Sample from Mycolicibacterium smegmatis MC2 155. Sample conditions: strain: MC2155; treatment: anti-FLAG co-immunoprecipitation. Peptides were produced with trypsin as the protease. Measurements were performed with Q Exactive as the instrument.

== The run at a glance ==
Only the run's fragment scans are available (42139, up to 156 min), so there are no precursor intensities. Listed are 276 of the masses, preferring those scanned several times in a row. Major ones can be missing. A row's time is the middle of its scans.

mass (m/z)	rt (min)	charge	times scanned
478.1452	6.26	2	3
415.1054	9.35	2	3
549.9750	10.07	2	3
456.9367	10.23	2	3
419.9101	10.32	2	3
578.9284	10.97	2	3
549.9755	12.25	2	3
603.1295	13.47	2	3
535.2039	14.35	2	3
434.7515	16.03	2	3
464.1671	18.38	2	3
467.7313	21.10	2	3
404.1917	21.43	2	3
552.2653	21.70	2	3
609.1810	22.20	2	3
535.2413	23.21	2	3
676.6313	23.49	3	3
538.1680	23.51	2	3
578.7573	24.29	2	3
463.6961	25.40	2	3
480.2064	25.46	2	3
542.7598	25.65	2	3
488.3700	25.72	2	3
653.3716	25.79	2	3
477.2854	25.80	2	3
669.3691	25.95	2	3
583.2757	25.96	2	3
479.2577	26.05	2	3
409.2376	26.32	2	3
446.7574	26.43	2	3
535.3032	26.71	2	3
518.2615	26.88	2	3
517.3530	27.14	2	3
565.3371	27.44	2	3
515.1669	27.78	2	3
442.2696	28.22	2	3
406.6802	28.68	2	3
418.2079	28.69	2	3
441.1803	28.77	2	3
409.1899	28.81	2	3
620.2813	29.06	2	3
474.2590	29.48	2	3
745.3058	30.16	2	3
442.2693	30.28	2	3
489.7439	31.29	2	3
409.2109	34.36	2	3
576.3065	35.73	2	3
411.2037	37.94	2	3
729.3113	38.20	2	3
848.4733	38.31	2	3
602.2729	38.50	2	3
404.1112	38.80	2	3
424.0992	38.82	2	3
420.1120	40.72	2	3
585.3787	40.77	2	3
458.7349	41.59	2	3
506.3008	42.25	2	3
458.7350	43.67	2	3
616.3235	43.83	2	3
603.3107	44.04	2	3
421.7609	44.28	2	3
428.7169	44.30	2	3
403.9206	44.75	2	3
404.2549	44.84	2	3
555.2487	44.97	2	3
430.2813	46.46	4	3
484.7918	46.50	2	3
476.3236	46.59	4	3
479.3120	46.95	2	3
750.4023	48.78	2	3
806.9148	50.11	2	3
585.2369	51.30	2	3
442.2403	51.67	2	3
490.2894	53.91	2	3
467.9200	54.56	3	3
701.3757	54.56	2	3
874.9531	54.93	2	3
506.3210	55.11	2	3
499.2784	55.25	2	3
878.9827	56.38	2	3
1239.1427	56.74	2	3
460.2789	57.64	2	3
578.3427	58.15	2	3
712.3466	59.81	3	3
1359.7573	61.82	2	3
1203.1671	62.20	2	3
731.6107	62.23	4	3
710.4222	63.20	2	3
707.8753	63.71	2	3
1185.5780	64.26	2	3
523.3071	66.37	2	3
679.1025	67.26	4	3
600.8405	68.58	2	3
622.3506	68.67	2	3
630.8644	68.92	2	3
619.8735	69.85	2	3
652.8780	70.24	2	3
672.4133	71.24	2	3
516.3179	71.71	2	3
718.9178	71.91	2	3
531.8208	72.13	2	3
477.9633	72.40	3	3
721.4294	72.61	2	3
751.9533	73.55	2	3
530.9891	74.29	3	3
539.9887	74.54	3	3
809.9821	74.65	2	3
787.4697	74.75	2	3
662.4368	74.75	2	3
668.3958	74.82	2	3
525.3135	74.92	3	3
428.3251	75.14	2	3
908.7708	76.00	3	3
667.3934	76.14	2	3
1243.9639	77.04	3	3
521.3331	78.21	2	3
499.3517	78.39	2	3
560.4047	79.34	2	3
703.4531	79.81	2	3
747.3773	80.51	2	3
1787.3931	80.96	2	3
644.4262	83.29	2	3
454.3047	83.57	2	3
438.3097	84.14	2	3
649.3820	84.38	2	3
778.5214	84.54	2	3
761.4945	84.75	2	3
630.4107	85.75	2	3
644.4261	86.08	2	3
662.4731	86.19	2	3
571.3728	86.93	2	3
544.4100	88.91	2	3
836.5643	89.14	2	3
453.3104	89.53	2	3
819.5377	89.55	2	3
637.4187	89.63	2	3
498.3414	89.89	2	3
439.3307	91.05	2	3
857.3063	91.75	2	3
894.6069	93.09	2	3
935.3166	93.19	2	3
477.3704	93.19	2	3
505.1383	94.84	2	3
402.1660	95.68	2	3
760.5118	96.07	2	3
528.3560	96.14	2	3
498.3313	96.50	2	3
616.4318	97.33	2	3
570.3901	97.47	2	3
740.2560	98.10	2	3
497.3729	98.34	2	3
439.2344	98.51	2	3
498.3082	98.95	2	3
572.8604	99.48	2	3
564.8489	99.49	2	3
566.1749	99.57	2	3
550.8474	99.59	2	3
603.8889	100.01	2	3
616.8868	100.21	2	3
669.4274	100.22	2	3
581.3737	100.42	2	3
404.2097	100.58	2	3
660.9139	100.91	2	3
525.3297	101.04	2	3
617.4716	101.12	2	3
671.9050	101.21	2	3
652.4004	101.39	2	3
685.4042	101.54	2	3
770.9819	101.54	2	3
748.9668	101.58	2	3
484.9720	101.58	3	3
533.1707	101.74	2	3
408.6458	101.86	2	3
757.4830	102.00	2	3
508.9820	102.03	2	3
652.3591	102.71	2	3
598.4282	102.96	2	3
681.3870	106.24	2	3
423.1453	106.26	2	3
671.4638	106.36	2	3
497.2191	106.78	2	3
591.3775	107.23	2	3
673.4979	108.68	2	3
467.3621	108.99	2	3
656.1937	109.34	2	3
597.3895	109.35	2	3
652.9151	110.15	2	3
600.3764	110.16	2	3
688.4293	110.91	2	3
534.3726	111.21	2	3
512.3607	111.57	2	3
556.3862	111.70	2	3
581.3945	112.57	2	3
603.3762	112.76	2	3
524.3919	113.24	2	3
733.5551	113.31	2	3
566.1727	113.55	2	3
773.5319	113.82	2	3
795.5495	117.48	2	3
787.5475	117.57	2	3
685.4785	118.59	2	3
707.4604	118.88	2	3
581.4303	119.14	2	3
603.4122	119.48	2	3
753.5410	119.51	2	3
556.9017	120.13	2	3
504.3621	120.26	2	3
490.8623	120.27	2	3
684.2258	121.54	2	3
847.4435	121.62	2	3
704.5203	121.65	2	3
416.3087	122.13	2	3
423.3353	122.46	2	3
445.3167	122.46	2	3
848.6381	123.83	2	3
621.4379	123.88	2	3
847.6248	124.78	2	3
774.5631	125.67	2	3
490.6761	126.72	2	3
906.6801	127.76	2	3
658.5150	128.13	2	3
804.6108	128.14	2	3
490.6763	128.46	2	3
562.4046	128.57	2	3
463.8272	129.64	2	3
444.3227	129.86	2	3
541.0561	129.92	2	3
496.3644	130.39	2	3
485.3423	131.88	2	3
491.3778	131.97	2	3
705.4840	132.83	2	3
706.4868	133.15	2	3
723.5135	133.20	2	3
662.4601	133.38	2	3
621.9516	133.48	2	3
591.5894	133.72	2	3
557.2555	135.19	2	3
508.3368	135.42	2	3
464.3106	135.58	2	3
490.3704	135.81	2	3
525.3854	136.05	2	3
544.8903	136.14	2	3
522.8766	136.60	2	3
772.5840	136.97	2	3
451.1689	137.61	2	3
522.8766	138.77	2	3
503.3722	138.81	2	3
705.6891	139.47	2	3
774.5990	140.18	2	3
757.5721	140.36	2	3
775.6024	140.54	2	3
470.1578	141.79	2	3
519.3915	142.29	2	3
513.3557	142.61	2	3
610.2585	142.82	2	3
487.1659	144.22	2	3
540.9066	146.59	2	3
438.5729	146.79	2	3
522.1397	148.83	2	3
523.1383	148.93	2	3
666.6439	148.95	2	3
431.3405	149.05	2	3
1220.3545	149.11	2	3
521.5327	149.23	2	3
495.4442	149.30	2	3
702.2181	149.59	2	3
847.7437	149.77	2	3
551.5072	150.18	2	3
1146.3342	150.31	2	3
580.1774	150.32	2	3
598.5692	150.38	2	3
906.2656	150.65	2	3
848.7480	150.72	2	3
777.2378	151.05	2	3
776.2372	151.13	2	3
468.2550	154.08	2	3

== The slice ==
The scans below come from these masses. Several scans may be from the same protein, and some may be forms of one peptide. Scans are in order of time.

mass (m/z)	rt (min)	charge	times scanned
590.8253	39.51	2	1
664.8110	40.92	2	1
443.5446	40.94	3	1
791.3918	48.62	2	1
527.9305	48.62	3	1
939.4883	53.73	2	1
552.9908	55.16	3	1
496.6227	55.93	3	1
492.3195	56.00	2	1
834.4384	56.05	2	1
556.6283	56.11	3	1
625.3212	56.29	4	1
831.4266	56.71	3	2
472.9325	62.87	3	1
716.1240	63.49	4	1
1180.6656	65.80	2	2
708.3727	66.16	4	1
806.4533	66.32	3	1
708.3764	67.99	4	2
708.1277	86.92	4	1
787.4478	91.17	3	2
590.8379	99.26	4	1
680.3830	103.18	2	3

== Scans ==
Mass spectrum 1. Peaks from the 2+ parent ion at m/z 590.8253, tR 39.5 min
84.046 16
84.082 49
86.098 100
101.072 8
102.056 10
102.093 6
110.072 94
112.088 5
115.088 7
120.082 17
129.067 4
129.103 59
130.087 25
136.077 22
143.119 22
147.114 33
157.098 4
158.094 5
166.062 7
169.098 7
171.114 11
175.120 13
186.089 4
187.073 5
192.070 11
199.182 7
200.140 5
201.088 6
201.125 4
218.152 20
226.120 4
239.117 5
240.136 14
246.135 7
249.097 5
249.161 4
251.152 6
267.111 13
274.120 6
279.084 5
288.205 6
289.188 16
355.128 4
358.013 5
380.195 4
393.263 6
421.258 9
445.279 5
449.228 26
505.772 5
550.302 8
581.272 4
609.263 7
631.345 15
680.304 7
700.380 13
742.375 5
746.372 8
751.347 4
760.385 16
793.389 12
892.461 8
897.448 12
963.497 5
Ions assigned: 147.114: y1, 218.152: y2, 289.188: y3, 445.279: y5, 631.345: y7, 760.385: y8, 897.448: y9, 449.228: y9 2+, 505.772: y10 2+, 171.114: b2, 421.258: b4, 550.302: b5, 793.389: b8, 892.461: b9, 963.497: b10, 129.103: y1-H2O, 130.087: y1-NH3, 200.140: y2-H2O, 201.125: y2-NH3, 742.375: y8-H2O, 143.119: a2, 393.263: a4, 157.098: GV internal, 187.073: EG internal, 239.117: HE-CO internal, 251.152: IH internal, 267.111: HE internal, 380.195: IHE internal, 84.046: Imm-E-H2O, 84.082: Imm-K-NH3, 86.098: Imm-L/I, 102.056: Imm-E, 110.072: Imm-H
Candidate: GLIHEGEGVAAK
Assignment confidence: firm, 99%
Source protein: ATP-dependent Clp protease ATP-binding subunit ClpC1 (clpC1, A0R574)

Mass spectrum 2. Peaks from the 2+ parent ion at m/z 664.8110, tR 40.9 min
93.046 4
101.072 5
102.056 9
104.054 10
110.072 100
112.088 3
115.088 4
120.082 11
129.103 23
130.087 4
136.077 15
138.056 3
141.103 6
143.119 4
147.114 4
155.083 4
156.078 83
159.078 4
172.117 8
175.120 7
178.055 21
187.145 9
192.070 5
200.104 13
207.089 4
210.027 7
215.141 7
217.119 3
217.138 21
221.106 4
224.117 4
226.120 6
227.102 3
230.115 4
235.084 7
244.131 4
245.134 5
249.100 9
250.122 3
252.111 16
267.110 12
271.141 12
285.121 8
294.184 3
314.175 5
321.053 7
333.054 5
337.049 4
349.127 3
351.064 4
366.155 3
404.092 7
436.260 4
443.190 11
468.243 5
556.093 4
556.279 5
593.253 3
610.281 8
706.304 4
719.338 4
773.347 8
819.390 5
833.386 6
Ions assigned: 156.078: y1, 285.121: y2, 443.190: y4, 556.279: y5, 719.338: y6, 833.386: y7, 245.134: b2, 610.281: b5, 773.347: b6, 267.110: y2-H2O, 593.253: b5-NH3, 217.138: a2, 159.078: GT internal, 224.117: NH-CO internal, 252.111: NH internal, 366.155: NHN internal, 102.056: Imm-E, 104.054: Imm-M, 110.072: Imm-H, 136.077: Imm-Y
Candidate: MLNHNYIGTEH
Assignment confidence: firm, 99%
Source protein: ATP-dependent Clp protease ATP-binding subunit ClpC1 (clpC1, A0R574)

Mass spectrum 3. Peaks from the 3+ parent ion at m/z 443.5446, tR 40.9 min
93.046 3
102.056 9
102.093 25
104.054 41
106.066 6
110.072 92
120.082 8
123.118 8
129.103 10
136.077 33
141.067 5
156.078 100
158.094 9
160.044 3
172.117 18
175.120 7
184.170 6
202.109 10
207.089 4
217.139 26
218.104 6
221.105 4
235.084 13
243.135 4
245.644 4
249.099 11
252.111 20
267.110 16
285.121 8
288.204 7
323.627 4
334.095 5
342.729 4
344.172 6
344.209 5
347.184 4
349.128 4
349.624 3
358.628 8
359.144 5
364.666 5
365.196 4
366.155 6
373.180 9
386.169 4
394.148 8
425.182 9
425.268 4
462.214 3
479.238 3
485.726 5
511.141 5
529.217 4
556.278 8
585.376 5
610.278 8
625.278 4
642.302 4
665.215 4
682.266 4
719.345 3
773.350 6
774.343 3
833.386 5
Same neutral mass as scan 2, at another charge and at about the same time. Recurring here: that scan's b5, b6, y1, y2, y5, y6 and y7.
Ions assigned: 156.078: y1, 285.121: y2, 386.169: y3, 556.278: y5, 719.345: y6, 833.386: y7, 485.726: y8 2+, 610.278: b5, 773.350: b6, 267.110: y2-H2O, 425.182: y4-H2O, 217.139: a2, 252.111: NH internal, 365.196: LNH internal, 366.155: NHN internal, 479.238: LNHN internal, 529.217: NHNY internal, 102.056: Imm-E, 104.054: Imm-M, 110.072: Imm-H, 136.077: Imm-Y
Candidate: MLNHNYIGTEH
Assignment confidence: firm, 99%
Source protein: ATP-dependent Clp protease ATP-binding subunit ClpC1 (clpC1, A0R574)

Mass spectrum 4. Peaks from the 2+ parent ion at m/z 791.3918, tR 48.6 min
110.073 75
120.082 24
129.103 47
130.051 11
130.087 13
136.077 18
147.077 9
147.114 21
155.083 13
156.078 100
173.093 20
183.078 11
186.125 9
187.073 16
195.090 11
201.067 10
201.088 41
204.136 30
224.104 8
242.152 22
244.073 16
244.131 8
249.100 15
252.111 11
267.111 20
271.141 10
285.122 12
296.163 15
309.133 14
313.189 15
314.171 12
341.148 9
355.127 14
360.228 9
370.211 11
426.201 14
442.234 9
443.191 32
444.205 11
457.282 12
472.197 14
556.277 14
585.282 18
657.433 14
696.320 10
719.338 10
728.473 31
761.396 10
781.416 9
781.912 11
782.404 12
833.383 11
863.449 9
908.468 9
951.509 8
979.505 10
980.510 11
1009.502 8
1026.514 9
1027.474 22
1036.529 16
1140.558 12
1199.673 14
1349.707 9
Ions assigned: 156.078: y1, 285.122: y2, 443.191: y4, 556.277: y5, 719.338: y6, 833.383: y7, 1027.474: y9, 1140.558: y10, 201.088: b2, 314.171: b3, 442.234: b4, 863.449: b8, 1026.514: b9, 267.111: y2-H2O, 183.078: b2-H2O, 296.163: b3-H2O, 173.093: a2, 195.090: GH internal, 242.152: LQ internal, 252.111: HN internal, 309.133: GHN internal, 313.189: ALQ internal, 472.197: GHNY internal, 110.073: Imm-H, 136.077: Imm-Y
Candidate: EALQLGHNYIGTEH
Assignment confidence: firm, 99%
Source protein: ATP-dependent Clp protease ATP-binding subunit ClpC1 (clpC1, A0R574)

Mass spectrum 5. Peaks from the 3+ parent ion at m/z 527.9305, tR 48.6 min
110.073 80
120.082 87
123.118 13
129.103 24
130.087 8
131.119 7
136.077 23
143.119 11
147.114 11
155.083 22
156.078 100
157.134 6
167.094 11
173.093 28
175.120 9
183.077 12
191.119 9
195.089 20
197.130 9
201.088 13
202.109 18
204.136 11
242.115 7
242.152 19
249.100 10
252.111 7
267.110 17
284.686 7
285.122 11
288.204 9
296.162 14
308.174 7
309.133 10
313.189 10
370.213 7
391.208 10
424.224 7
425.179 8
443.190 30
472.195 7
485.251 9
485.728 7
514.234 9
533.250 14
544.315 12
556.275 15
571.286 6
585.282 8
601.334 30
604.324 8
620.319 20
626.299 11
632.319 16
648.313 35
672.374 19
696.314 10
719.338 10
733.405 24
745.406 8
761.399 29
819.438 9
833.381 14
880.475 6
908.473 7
The same neutral mass as scan 4, at another charge and at about the same time. The peaks in common include that scan's b2, y1, y2, y4, y5, y6 and y7.
Ions assigned: 156.078: y1, 285.122: y2, 443.190: y4, 556.275: y5, 719.338: y6, 833.381: y7, 485.728: y8 2+, 514.234: y9 2+, 201.088: b2, 267.110: y2-H2O, 425.179: y4-H2O, 626.299: y11-NH3 2+, 183.077: b2-H2O, 296.162: b3-H2O, 424.224: b4-H2O, 173.093: a2, 308.174: LGH internal, 309.133: GHN internal, 313.189: ALQ internal, 472.195: GHNY internal, 110.073: Imm-H, 136.077: Imm-Y
Candidate: EALQLGHNYIGTEH
Assignment confidence: firm, 99%
Source protein: ATP-dependent Clp protease ATP-binding subunit ClpC1 (clpC1, A0R574)

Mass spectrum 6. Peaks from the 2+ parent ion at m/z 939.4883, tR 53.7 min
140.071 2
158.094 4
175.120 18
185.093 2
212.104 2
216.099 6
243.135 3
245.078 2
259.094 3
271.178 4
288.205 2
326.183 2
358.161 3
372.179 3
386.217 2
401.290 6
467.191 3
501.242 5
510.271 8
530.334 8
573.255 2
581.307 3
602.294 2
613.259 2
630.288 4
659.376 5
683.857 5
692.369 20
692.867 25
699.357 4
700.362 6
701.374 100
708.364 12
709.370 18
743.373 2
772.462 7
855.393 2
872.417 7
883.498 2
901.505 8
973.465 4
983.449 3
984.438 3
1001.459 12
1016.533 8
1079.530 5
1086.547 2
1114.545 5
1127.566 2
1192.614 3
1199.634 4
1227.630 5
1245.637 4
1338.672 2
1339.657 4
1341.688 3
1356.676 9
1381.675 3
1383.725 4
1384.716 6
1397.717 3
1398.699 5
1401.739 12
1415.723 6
Ions assigned: 326.183: y3, 510.271: y5, 581.307: y6, 709.370: y7, 1079.530: y11, 1192.614: y12, 216.099: b2, 573.255: b5
Candidate: SQVEEIIGQGQQAPSGHI
Assignment confidence: fair, 80%
Source protein: ATP-dependent Clp protease ATP-binding subunit ClpC1 (clpC1, A0R574), if the peptide is right

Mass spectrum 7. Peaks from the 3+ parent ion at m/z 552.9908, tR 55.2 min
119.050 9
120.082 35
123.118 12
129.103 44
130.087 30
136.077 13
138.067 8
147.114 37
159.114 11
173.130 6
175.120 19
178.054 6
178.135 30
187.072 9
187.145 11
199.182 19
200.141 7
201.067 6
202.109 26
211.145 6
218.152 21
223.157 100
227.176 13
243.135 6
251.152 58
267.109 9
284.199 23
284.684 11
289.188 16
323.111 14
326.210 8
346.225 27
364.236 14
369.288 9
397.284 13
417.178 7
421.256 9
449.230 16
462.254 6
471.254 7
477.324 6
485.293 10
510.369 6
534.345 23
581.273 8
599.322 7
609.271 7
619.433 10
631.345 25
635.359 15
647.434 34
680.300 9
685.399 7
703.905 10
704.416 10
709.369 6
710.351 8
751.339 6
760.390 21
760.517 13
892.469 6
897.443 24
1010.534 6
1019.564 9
Against scan 1, this peptide measures about 476.31 Da heavier. The peaks in common include that scan's y1, y2, y3, y7, y8, y9 and y9 2+. Moved by the same mass: scan 1's b2 to 647.434 (b6 here).
Ions assigned: 147.114: y1, 218.152: y2, 289.188: y3, 631.345: y7, 760.390: y8, 897.443: y9, 449.230: y9 2+, 1010.534: y10, 703.905: y14 2+, 251.152: b2, 364.236: b3, 477.324: b4, 534.345: b5, 647.434: b6, 760.517: b7, 635.359: b12 2+, 129.103: y1-H2O, 130.087: y1-NH3, 200.141: y2-H2O, 346.225: b3-H2O, 223.157: a2, 619.433: a6, 187.072: EG internal, 199.182: IL-CO internal, 227.176: IL internal, 267.109: HE internal, 284.199: LLG internal, 397.284: ILLG internal, 421.256: GLIH internal
Candidate: HILLGLIHEGEGVAAK
Assignment confidence: firm, 99%
Source protein: ATP-dependent Clp protease ATP-binding subunit ClpC1 (clpC1, A0R574)

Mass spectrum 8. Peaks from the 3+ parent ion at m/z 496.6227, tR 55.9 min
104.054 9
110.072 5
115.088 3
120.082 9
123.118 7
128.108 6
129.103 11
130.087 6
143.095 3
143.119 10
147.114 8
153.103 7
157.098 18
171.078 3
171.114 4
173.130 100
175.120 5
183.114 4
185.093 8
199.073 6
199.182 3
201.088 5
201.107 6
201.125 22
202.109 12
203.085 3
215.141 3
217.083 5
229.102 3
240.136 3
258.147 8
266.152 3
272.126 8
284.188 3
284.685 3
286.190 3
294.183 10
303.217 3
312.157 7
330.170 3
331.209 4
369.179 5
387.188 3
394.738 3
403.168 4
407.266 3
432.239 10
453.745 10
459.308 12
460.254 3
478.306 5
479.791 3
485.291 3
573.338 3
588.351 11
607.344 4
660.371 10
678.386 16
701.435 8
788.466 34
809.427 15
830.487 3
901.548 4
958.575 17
Ions assigned: no ion series assigned
Candidate: no reliable match

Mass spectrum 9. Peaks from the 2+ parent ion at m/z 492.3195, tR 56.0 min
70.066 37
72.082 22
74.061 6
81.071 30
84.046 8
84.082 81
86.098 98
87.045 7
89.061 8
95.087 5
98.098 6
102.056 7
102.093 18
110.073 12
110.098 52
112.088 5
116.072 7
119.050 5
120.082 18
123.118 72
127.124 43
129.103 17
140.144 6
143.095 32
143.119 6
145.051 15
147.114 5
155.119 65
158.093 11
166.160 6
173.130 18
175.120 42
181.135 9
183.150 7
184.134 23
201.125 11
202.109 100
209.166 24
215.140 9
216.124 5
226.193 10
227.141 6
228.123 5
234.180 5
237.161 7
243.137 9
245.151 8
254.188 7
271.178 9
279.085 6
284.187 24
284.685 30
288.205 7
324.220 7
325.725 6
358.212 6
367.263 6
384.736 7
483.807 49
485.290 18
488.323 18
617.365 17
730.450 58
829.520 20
Ions assigned: 175.120: y1, 288.205: y2, 488.323: y4, 617.365: y5, 730.450: y6, 829.520: y7, 155.119: b1, 254.188: b2, 158.093: y1-NH3, 271.178: y2-NH3, 358.212: y3-NH3, 237.161: b2-NH3, 127.124: a1, 226.193: a2, 483.807: p-NH3 2+, 72.082: Imm-V, 84.046: Imm-E-H2O, 84.082: Imm-K-NH3, 86.098: Imm-L/I, 102.056: Imm-E, 112.088: Imm-R-NH3
Candidate: (+26)-KVLELSLR
Assignment confidence: good, 90%
Source protein: ATP-dependent Clp protease ATP-binding subunit ClpC1 (clpC1, A0R574)

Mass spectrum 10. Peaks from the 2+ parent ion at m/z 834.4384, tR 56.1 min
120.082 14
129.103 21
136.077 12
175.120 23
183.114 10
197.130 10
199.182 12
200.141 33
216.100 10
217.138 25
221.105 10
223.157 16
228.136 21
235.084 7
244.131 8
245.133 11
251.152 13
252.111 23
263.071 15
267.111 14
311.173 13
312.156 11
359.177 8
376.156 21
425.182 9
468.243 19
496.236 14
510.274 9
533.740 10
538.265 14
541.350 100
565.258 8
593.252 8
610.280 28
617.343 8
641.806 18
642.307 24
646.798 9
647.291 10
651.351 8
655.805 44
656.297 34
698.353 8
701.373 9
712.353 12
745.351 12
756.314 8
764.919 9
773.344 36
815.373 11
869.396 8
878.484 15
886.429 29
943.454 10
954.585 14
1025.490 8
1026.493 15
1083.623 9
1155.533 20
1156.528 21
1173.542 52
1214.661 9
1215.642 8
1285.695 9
Relative to scan 2, this peptide measures about 339.25 Da heavier. Recurring here: that scan's b2, b5 and b6.
Ions assigned: 245.133: b2, 359.177: b3, 496.236: b4, 610.280: b5, 773.344: b6, 886.429: b7, 943.454: b8, 1173.542: b10, 655.805: b11 2+, 712.353: b12 2+, 593.252: b5-NH3, 756.314: b6-NH3, 869.396: b7-NH3, 1026.493: b9-H2O, 1155.533: b10-H2O, 646.798: b11-H2O 2+, 647.291: b11-NH3 2+, 217.138: a2, 468.243: a4, 745.351: a6, 425.182: GTEH internal, 136.077: Imm-Y, 1156.528: b10-H2O M+1
Candidate: MLNHNYIGTEHILL
Assignment confidence: firm, 99%
Source protein: ATP-dependent Clp protease ATP-binding subunit ClpC1 (clpC1, A0R574)

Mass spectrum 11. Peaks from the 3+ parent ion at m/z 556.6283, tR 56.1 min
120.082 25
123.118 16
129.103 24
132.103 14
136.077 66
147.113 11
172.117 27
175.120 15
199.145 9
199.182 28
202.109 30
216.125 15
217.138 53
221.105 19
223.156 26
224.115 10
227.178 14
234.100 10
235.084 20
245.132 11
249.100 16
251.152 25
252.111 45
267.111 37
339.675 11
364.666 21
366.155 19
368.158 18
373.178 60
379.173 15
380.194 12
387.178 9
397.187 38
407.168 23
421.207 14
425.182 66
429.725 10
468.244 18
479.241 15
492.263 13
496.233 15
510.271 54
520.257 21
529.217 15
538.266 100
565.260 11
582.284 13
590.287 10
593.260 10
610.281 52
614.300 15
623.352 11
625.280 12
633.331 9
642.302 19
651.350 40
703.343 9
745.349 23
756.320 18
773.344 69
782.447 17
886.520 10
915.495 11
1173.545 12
Same neutral mass as scan 10, at another charge and at about the same time. Shared peaks include scan 10's b2, b4, b5, b6 and b10.
Ions assigned: 132.103: y1, 782.447: y7, 245.132: b2, 496.233: b4, 610.281: b5, 773.344: b6, 387.178: b6 2+, 1173.545: b10, 227.178: y2-H2O, 593.260: b5-NH3, 756.320: b6-NH3, 703.343: b12-H2O 2+, 217.138: a2, 468.244: a4, 582.284: a5, 745.349: a6, 366.155: NHN internal, 368.158: TEH internal, 380.194: EHI internal, 425.182: GTEH internal, 479.241: LNHN internal, 529.217: NHNY internal, 136.077: Imm-Y
Candidate: MLNHNYIGTEHILL
Assignment confidence: firm, 99%
Source protein: ATP-dependent Clp protease ATP-binding subunit ClpC1 (clpC1, A0R574)

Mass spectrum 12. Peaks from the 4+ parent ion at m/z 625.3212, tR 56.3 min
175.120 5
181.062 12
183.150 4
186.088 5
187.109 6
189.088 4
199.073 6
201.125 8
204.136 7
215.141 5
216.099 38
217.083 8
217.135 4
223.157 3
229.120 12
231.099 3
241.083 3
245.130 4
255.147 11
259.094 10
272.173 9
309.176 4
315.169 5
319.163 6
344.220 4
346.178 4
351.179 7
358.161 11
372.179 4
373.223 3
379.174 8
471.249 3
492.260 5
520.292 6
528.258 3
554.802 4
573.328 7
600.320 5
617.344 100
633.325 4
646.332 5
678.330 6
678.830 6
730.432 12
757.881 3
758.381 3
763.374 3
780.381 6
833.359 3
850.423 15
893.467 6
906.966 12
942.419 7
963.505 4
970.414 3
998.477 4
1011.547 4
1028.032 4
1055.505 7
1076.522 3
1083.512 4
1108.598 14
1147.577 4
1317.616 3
Ions assigned: no ion series assigned
Candidate: unidentified

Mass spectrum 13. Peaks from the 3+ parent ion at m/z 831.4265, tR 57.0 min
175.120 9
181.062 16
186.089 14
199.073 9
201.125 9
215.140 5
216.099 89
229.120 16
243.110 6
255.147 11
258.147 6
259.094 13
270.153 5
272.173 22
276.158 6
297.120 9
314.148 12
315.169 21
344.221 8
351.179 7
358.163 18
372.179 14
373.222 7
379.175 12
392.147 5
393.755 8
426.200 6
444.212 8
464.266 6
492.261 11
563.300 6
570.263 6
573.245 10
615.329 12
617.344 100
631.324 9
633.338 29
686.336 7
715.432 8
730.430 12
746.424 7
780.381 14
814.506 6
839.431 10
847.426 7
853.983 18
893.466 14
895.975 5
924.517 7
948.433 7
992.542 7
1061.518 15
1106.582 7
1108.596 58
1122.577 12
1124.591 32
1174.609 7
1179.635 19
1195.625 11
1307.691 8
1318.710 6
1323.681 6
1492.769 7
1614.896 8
Ions assigned: no ion series assigned
Candidate: unknown

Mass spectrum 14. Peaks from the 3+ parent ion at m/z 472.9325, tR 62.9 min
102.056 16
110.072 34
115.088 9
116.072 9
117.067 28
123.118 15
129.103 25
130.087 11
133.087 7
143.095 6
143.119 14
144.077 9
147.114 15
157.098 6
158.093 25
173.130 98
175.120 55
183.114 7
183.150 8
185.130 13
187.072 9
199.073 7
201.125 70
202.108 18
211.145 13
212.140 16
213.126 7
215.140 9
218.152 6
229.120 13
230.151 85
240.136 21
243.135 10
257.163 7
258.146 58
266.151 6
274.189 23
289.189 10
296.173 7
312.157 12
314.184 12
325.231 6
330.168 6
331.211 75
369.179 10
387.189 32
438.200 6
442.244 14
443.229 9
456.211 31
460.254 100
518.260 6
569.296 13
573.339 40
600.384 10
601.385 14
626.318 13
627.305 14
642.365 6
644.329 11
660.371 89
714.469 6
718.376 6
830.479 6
Ions assigned: 175.120: y1, 274.189: y2, 331.211: y3, 460.254: y4, 573.339: y5, 660.371: y6, 830.479: y8, 258.146: b2, 387.189: b3, 644.329: b6, 158.093: y1-NH3, 257.163: y2-NH3, 314.184: y3-NH3, 442.244: y4-H2O, 443.229: y4-NH3, 642.365: y6-H2O, 240.136: b2-H2O, 369.179: b3-H2O, 456.211: b4-H2O, 569.296: b5-H2O, 626.318: b6-H2O, 117.067: a1, 230.151: a2, 129.103: GV-CO internal, 157.098: GV internal, 173.130: SL-CO internal, 183.114: SL-H2O internal, 187.072: EG internal, 201.125: SL internal, 215.140: LE-CO internal, 243.135: LE internal, 312.157: LES-H2O internal, 330.168: LES internal, 102.056: Imm-E
Candidate: (cam)-SLESLGISLEGVR
Assignment confidence: fair, 70%
Source protein: ATP-dependent Clp protease ATP-binding subunit ClpC1 (clpC1, A0R574), if the peptide is right

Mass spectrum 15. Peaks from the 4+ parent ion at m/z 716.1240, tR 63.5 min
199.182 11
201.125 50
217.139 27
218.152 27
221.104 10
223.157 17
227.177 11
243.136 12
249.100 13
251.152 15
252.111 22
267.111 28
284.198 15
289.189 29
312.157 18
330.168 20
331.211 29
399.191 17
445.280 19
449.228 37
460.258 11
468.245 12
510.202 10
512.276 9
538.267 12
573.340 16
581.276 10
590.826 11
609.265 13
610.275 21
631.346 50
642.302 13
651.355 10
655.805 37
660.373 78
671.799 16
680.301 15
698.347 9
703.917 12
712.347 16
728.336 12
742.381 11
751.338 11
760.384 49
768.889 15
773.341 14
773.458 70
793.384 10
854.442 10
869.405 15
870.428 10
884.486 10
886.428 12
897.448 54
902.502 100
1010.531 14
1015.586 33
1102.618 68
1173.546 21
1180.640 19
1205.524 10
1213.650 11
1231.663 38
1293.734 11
Ions assigned: 218.152: y2, 289.189: y3, 445.280: y5, 631.346: y7, 760.384: y8, 897.448: y9, 449.228: y9 2+, 1010.531: y10, 1180.640: y12, 590.826: y12 2+, 1293.734: y13, 703.917: y14 2+, 1205.524: b10, 671.799: b11 2+, 728.336: b12 2+, 201.125: y2-NH3, 742.381: y8-H2O, 884.486: y17-H2O 2+, 284.198: LLG internal
Candidate: M(ox)LNH(ox)NYIGTEHILLGLIHEGEGVAAK
Assignment confidence: speculative, 25%
Lower-ranked matches: M(ox)LNHNYIGTEH(ox)ILLGLIHEGEGVAAK (speculative, 10%)
Source protein: ATP-dependent Clp protease ATP-binding subunit ClpC1 (clpC1, A0R574), if the peptide is right

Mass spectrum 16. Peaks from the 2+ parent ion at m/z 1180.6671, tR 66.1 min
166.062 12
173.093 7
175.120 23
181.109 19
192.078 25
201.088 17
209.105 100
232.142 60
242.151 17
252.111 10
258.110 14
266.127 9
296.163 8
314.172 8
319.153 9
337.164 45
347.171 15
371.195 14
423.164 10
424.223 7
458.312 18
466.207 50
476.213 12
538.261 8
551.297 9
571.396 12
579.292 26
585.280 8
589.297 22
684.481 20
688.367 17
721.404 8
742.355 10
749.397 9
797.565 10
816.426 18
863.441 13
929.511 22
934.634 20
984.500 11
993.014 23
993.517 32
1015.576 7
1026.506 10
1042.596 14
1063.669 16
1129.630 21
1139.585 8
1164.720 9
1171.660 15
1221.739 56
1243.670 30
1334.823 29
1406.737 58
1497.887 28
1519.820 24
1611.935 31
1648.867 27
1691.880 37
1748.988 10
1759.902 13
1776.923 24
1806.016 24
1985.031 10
Relative to scan 5, this peptide measures about 778.55 Da heavier. Shared peaks include scan 5's b2. Shifted by that mass: that scan's y2 to 1063.669 (y9 here), y4 to 1221.739 (y11 here), y5 to 1334.823 (y12 here), y6 to 1497.887 (y13 here), y7 to 1611.935 (y14 here).
Ions assigned: 175.120: y1, 458.312: y4, 571.396: y5, 684.481: y6, 797.565: y7, 1063.669: y9, 1164.720: y10, 1221.739: y11, 1334.823: y12, 1497.887: y13, 1611.935: y14, 1748.988: y15, 1806.016: y16, 201.088: b2, 314.172: b3, 749.397: b7, 863.441: b8, 1026.506: b9, 1139.585: b10, 1015.576: y18-NH3 2+, 296.163: b3-H2O, 424.223: b4-H2O, 173.093: a2, 721.404: a7, 1171.660: p-H2O 2+
Candidate: EALQLGHNYIGTEHILLGLIR
Assignment confidence: firm, 99%
Source protein: ATP-dependent Clp protease ATP-binding subunit ClpC1 (clpC1, A0R574)

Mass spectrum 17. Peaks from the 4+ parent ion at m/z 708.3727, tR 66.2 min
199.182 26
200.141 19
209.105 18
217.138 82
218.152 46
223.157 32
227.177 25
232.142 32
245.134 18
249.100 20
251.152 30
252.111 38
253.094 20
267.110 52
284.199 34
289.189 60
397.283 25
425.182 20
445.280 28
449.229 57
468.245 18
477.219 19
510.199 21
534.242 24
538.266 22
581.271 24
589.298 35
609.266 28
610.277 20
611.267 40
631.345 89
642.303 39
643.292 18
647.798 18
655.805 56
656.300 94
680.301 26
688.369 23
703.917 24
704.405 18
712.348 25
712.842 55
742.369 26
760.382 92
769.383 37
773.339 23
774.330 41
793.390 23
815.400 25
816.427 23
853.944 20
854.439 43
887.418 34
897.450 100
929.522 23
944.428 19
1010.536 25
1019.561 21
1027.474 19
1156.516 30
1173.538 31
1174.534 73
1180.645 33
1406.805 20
Relative to scan 7, the neutral mass is about 1173.51 Da heavier. Recurring here: scan 7's y2, y3, y7, y8, y9, y9 2+, y10 and y14 2+.
Ions assigned: 218.152: y2, 289.189: y3, 445.280: y5, 631.345: y7, 760.382: y8, 897.450: y9, 449.229: y9 2+, 1010.536: y10, 1180.645: y12, 1406.805: y14, 703.917: y14 2+, 245.134: b2, 611.267: b5, 774.330: b6, 887.418: b7, 944.428: b8, 1174.534: b10, 656.300: b11 2+, 712.842: b12 2+, 769.383: b13 2+, 854.439: b15 2+, 200.141: y2-H2O, 1027.474: b9-H2O, 1156.516: b10-H2O, 217.138: a2, 199.182: IL-CO internal, 223.157: HI-CO internal, 227.177: IL internal, 249.100: EH-H2O internal, 251.152: HI internal, 252.111: NH internal, 253.094: HN(deam) internal, 267.110: EH internal, 284.199: LLG internal, 397.283: ILLG internal, 425.182: GTEH internal
Candidate: MLNHN(deam)YIGTEHILLGLIHEGEGVAAK
Assignment confidence: tentative, 55%
Lower-ranked matches: MLN(deam)HNYIGTEHILLGLIHEGEGVAAK (tentative, 40%)
Source protein: ATP-dependent Clp protease ATP-binding subunit ClpC1 (clpC1, A0R574)

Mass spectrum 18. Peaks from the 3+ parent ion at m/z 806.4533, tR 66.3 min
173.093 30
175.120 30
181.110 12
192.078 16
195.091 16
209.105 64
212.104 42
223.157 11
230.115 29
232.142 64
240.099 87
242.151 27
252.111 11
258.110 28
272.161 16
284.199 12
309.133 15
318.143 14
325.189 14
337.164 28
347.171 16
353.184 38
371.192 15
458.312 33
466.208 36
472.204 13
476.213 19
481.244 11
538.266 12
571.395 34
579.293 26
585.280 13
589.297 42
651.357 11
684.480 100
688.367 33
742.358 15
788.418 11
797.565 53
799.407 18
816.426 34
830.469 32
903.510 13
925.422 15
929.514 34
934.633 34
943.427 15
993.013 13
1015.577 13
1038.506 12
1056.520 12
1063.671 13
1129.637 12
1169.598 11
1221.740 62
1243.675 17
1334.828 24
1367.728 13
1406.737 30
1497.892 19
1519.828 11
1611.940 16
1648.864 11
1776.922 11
Compared with scan 16, the neutral mass is about 57.02 Da heavier. Shared peaks include scan 16's y5, y6, y7, y9, y11, y12, y13 and y14. Shifted by that mass: scan 16's b2 to 258.110, b3 to 371.192.
Ions assigned: 175.120: y1, 458.312: y4, 571.395: y5, 684.480: y6, 797.565: y7, 934.633: y8, 1063.671: y9, 1221.740: y11, 1334.828: y12, 1497.892: y13, 1611.940: y14, 903.510: y16 2+, 258.110: b2, 371.192: b3, 742.358: b13 2+, 1015.577: y18-NH3 2+, 240.099: b2-H2O, 353.184: b3-H2O, 481.244: b4-H2O, 651.357: b6-H2O, 788.418: b7-H2O, 230.115: a2, 195.091: GH internal, 242.151: LQ internal, 252.111: HN internal, 272.161: IGT internal, 284.199: LLG internal, 309.133: GHN internal
Candidate: (cam)-EALQLGHNYIGTEHILLGLIR
Assignment confidence: tentative, 60%
Source protein: ATP-dependent Clp protease ATP-binding subunit ClpC1 (clpC1, A0R574), if the peptide is right

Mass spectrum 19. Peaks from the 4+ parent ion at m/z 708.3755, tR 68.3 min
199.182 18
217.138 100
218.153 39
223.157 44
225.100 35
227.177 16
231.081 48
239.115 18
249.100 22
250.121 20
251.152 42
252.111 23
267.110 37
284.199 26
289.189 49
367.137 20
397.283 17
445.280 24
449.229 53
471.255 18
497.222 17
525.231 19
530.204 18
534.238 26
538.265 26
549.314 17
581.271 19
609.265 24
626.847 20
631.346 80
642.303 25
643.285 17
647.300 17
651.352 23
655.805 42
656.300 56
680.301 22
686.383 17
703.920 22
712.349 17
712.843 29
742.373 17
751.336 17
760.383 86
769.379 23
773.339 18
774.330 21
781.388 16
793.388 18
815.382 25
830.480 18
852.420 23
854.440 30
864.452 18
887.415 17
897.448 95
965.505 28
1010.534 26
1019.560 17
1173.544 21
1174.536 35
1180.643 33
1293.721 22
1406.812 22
Relative to scan 7, the neutral mass is about 1173.52 Da heavier. Recurring here: scan 7's y2, y3, y7, y8, y9, y9 2+ and y10.
Ions assigned: 218.153: y2, 289.189: y3, 445.280: y5, 631.346: y7, 760.383: y8, 897.448: y9, 449.229: y9 2+, 1010.534: y10, 1180.643: y12, 1293.721: y13, 1406.812: y14, 686.383: y20 3+, 497.222: b4, 774.330: b6, 887.415: b7, 1174.536: b10, 656.300: b11 2+, 712.843: b12 2+, 769.379: b13 2+, 854.440: b15 2+, 742.373: y8-H2O, 647.300: b11-H2O 2+, 217.138: a2, 199.182: IL-CO internal, 223.157: HI-CO internal, 227.177: IL internal, 239.115: EH-CO internal, 249.100: EH-H2O internal, 251.152: HI internal, 252.111: HN internal, 267.110: EH internal, 284.199: LLG internal, 367.137: N(deam)HN internal, 397.283: ILLG internal, 530.204: N(deam)HNY internal
Candidate: MLN(deam)HNYIGTEHILLGLIHEGEGVAAK
Assignment confidence: good, 85%
Lower-ranked matches: MLNHN(deam)YIGTEHILLGLIHEGEGVAAK (speculative, 5%)
Source protein: ATP-dependent Clp protease ATP-binding subunit ClpC1 (clpC1, A0R574)

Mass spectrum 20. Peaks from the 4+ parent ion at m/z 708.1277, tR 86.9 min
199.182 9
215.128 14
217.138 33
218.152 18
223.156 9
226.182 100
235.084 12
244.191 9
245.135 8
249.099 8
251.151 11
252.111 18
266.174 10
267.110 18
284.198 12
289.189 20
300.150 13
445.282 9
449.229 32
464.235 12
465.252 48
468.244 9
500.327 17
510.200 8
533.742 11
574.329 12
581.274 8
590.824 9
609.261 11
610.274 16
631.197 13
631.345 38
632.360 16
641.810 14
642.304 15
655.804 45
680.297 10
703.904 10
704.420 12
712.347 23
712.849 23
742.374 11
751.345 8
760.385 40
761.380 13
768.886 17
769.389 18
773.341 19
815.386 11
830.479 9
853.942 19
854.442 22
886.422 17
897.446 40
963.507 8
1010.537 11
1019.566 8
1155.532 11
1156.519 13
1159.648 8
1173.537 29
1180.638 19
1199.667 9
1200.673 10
Relative to scan 19, the neutral mass is about 0.99 Da lighter. The peaks in common include scan 19's y3, y5, y7, y8, y9, y9 2+, y10 and y12. Shifted by that mass, divided by the ion's charge: that scan's b6 to 773.341, b7 to 886.422, b10 to 1173.537, b11 2+ to 655.804, b12 2+ to 712.347.
Ions assigned: 218.152: y2, 289.189: y3, 445.282: y5, 574.329: y6, 631.345: y7, 760.385: y8, 897.446: y9, 449.229: y9 2+, 1010.537: y10, 1180.638: y12, 590.824: y12 2+, 703.904: y14 2+, 245.135: b2, 610.274: b5, 773.341: b6, 886.422: b7, 1173.537: b10, 655.804: b11 2+, 712.347: b12 2+, 768.886: b13 2+, 853.942: b15 2+, 742.374: y8-H2O, 1155.532: b10-H2O, 1156.519: b10-NH3, 217.138: a2, 223.156: HI-CO internal, 249.099: EH-H2O internal, 251.151: HI internal, 252.111: NH internal, 267.110: EH internal, 284.198: LLG internal, 712.849: b12 2+ M+1, 769.389: b13 2+ M+1, 854.442: b15 2+ M+1
Candidate: MLNHNYIGTEHILLGLIHEGEGVAAK
Assignment confidence: firm, 99%
Source protein: ATP-dependent Clp protease ATP-binding subunit ClpC1 (clpC1, A0R574)

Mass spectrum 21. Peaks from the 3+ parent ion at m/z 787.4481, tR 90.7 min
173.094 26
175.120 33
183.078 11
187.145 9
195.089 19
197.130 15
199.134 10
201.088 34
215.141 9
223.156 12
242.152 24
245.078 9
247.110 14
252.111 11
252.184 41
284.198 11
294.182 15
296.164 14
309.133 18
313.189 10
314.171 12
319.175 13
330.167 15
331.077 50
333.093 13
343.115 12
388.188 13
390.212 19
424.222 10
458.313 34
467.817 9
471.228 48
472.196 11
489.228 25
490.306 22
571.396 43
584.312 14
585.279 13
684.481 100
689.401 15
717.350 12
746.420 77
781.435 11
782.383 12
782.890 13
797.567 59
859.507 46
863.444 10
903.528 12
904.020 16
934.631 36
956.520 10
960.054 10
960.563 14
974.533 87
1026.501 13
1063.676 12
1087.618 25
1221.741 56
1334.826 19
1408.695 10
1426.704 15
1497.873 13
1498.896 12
Same neutral mass as scan 16, at another charge, but 25 min later. The peaks in common include that scan's y1, y4, y5, y6, y7, y9, y11 and y12.
Ions assigned: 175.120: y1, 458.313: y4, 571.396: y5, 684.481: y6, 797.567: y7, 934.631: y8, 467.817: y8 2+, 1063.676: y9, 1221.741: y11, 1334.826: y12, 960.054: y17 2+, 201.088: b2, 314.171: b3, 863.444: b8, 1026.501: b9, 1426.704: b13, 782.383: b14 2+, 183.078: b2-H2O, 296.164: b3-H2O, 424.222: b4-H2O, 1408.695: b13-H2O, 173.094: a2, 781.435: p-H2O 3+, 195.089: GH internal, 242.152: LQ internal, 252.111: HN internal, 284.198: LLG internal, 309.133: GHN internal, 313.189: ALQ internal, 472.196: GHNY internal, 782.890: b14 2+ M+1, 960.563: y17 2+ M+1
Candidate: EALQLGHNYIGTEHILLGLIR
Assignment confidence: firm, 99%
Source protein: ATP-dependent Clp protease ATP-binding subunit ClpC1 (clpC1, A0R574)

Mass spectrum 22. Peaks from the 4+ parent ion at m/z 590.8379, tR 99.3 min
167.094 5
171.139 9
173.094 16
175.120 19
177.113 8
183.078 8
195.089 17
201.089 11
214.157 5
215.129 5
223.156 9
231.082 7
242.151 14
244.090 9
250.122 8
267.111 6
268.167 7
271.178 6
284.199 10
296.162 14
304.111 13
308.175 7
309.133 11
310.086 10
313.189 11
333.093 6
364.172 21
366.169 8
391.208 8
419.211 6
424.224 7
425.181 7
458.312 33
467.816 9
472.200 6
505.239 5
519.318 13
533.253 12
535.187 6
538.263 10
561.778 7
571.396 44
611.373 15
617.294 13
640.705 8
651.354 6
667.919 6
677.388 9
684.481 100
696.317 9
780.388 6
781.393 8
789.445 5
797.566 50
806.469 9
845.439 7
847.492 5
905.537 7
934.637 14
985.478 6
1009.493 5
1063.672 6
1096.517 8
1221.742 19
The same neutral mass as scan 21, in a different charge state, but 9 min later. Recurring here: scan 21's y4, y5, y6, y7, y8, y8 2+, y9 and y11.
Ions assigned: 175.120: y1, 458.312: y4, 571.396: y5, 684.481: y6, 797.566: y7, 934.637: y8, 467.816: y8 2+, 1063.672: y9, 1221.742: y11, 611.373: y11 2+, 667.919: y12 2+, 806.469: y14 2+, 201.089: b2, 271.178: y2-NH3, 183.078: b2-H2O, 296.162: b3-H2O, 424.224: b4-H2O, 845.439: b8-H2O, 1009.493: b9-NH3, 505.239: b9-NH3 2+, 173.094: a2, 167.094: GH-CO internal, 195.089: GH internal, 214.157: LQ-CO internal, 242.151: LQ internal, 267.111: EH internal, 284.199: LLG internal, 308.175: LGH internal, 309.133: GHN internal, 313.189: ALQ internal, 425.181: GTEH internal, 472.200: GHNY internal
Candidate: EALQLGHNYIGTEHILLGLIR
Assignment confidence: firm, 99%
Source protein: ATP-dependent Clp protease ATP-binding subunit ClpC1 (clpC1, A0R574)

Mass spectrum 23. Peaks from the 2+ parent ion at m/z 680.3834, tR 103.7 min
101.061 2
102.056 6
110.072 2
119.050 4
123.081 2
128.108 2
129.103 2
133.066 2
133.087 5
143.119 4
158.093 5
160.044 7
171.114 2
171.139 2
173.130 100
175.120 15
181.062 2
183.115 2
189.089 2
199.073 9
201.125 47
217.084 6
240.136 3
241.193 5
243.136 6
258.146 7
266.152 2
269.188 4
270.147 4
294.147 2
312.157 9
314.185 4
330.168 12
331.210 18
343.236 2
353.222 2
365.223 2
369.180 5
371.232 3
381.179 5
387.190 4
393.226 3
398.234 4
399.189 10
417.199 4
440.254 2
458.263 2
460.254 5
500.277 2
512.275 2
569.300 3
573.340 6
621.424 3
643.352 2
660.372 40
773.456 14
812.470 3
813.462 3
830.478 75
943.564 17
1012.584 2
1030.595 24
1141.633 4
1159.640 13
Ions assigned: 175.120: y1, 331.210: y3, 460.254: y4, 573.340: y5, 660.372: y6, 773.456: y7, 830.478: y8, 943.564: y9, 1030.595: y10, 1159.640: y11, 201.125: b2, 330.168: b3, 417.199: b4, 158.093: y1-NH3, 314.185: y3-NH3, 812.470: y8-H2O, 1012.584: y10-H2O, 1141.633: y11-H2O, 183.115: b2-H2O, 312.157: b3-H2O, 399.189: b4-H2O, 512.275: b5-H2O, 569.300: b6-H2O, 173.130: a2, 143.119: LG-CO internal, 171.114: LG internal, 189.089: ES-CO internal, 199.073: ES-H2O internal, 217.084: ES internal, 240.136: SLG-H2O internal, 243.136: LE internal, 258.146: SLG internal, 371.232: SLGI internal, 387.190: ESLG internal, 102.056: Imm-E
Candidate: SLESLGISLEGVR
Assignment confidence: firm, 99%
Source protein: ATP-dependent Clp protease ATP-binding subunit ClpC1 (clpC1, A0R574)

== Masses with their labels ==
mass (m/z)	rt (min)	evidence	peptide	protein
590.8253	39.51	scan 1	GLIHEGEGVAAK	clpC1
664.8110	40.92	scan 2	MLNHNYIGTEH	clpC1
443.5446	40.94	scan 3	MLNHNYIGTEH	clpC1
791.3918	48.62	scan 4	EALQLGHNYIGTEH	clpC1
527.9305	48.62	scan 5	EALQLGHNYIGTEH	clpC1
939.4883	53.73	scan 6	SQVEEIIGQGQQAPSGHI (uncertain)	clpC1, if the peptide is right
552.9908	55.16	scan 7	HILLGLIHEGEGVAAK	clpC1
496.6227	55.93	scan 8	no label	-
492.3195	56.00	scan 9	(+26)-KVLELSLR	clpC1
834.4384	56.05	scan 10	MLNHNYIGTEHILL	clpC1
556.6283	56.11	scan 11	MLNHNYIGTEHILL	clpC1
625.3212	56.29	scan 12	no label	-
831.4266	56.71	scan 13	no label	-
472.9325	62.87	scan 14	(cam)-SLESLGISLEGVR (uncertain)	clpC1, if the peptide is right
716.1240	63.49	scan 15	M(ox)LNH(ox)NYIGTEHILLGLIHEGEGVAAK (only a guess)	clpC1, if the peptide is right
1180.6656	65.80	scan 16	EALQLGHNYIGTEHILLGLIR	clpC1
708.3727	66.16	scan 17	MLNHN(deam)YIGTEHILLGLIHEGEGVAAK (site uncertain)	clpC1
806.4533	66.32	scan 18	(cam)-EALQLGHNYIGTEHILLGLIR (uncertain)	clpC1, if the peptide is right
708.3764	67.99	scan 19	MLN(deam)HNYIGTEHILLGLIHEGEGVAAK (site uncertain)	clpC1
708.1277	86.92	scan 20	MLNHNYIGTEHILLGLIHEGEGVAAK	clpC1
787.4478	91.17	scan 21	EALQLGHNYIGTEHILLGLIR	clpC1
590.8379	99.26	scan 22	EALQLGHNYIGTEHILLGLIR	clpC1
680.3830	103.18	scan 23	SLESLGISLEGVR	clpC1

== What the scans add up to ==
- Scans 1, 2, 3, 4, 5, 7, 9, 10, 11, 16, 17, 19, 20, 21, 22 and 23: 9 peptides of ATP-dependent Clp protease ATP-binding subunit ClpC1 (clpC1, A0R574). These scans cover residues 22-60 and 86-114 of its 848 residues. Scans 6, 14, 15 and 18 may belong here too.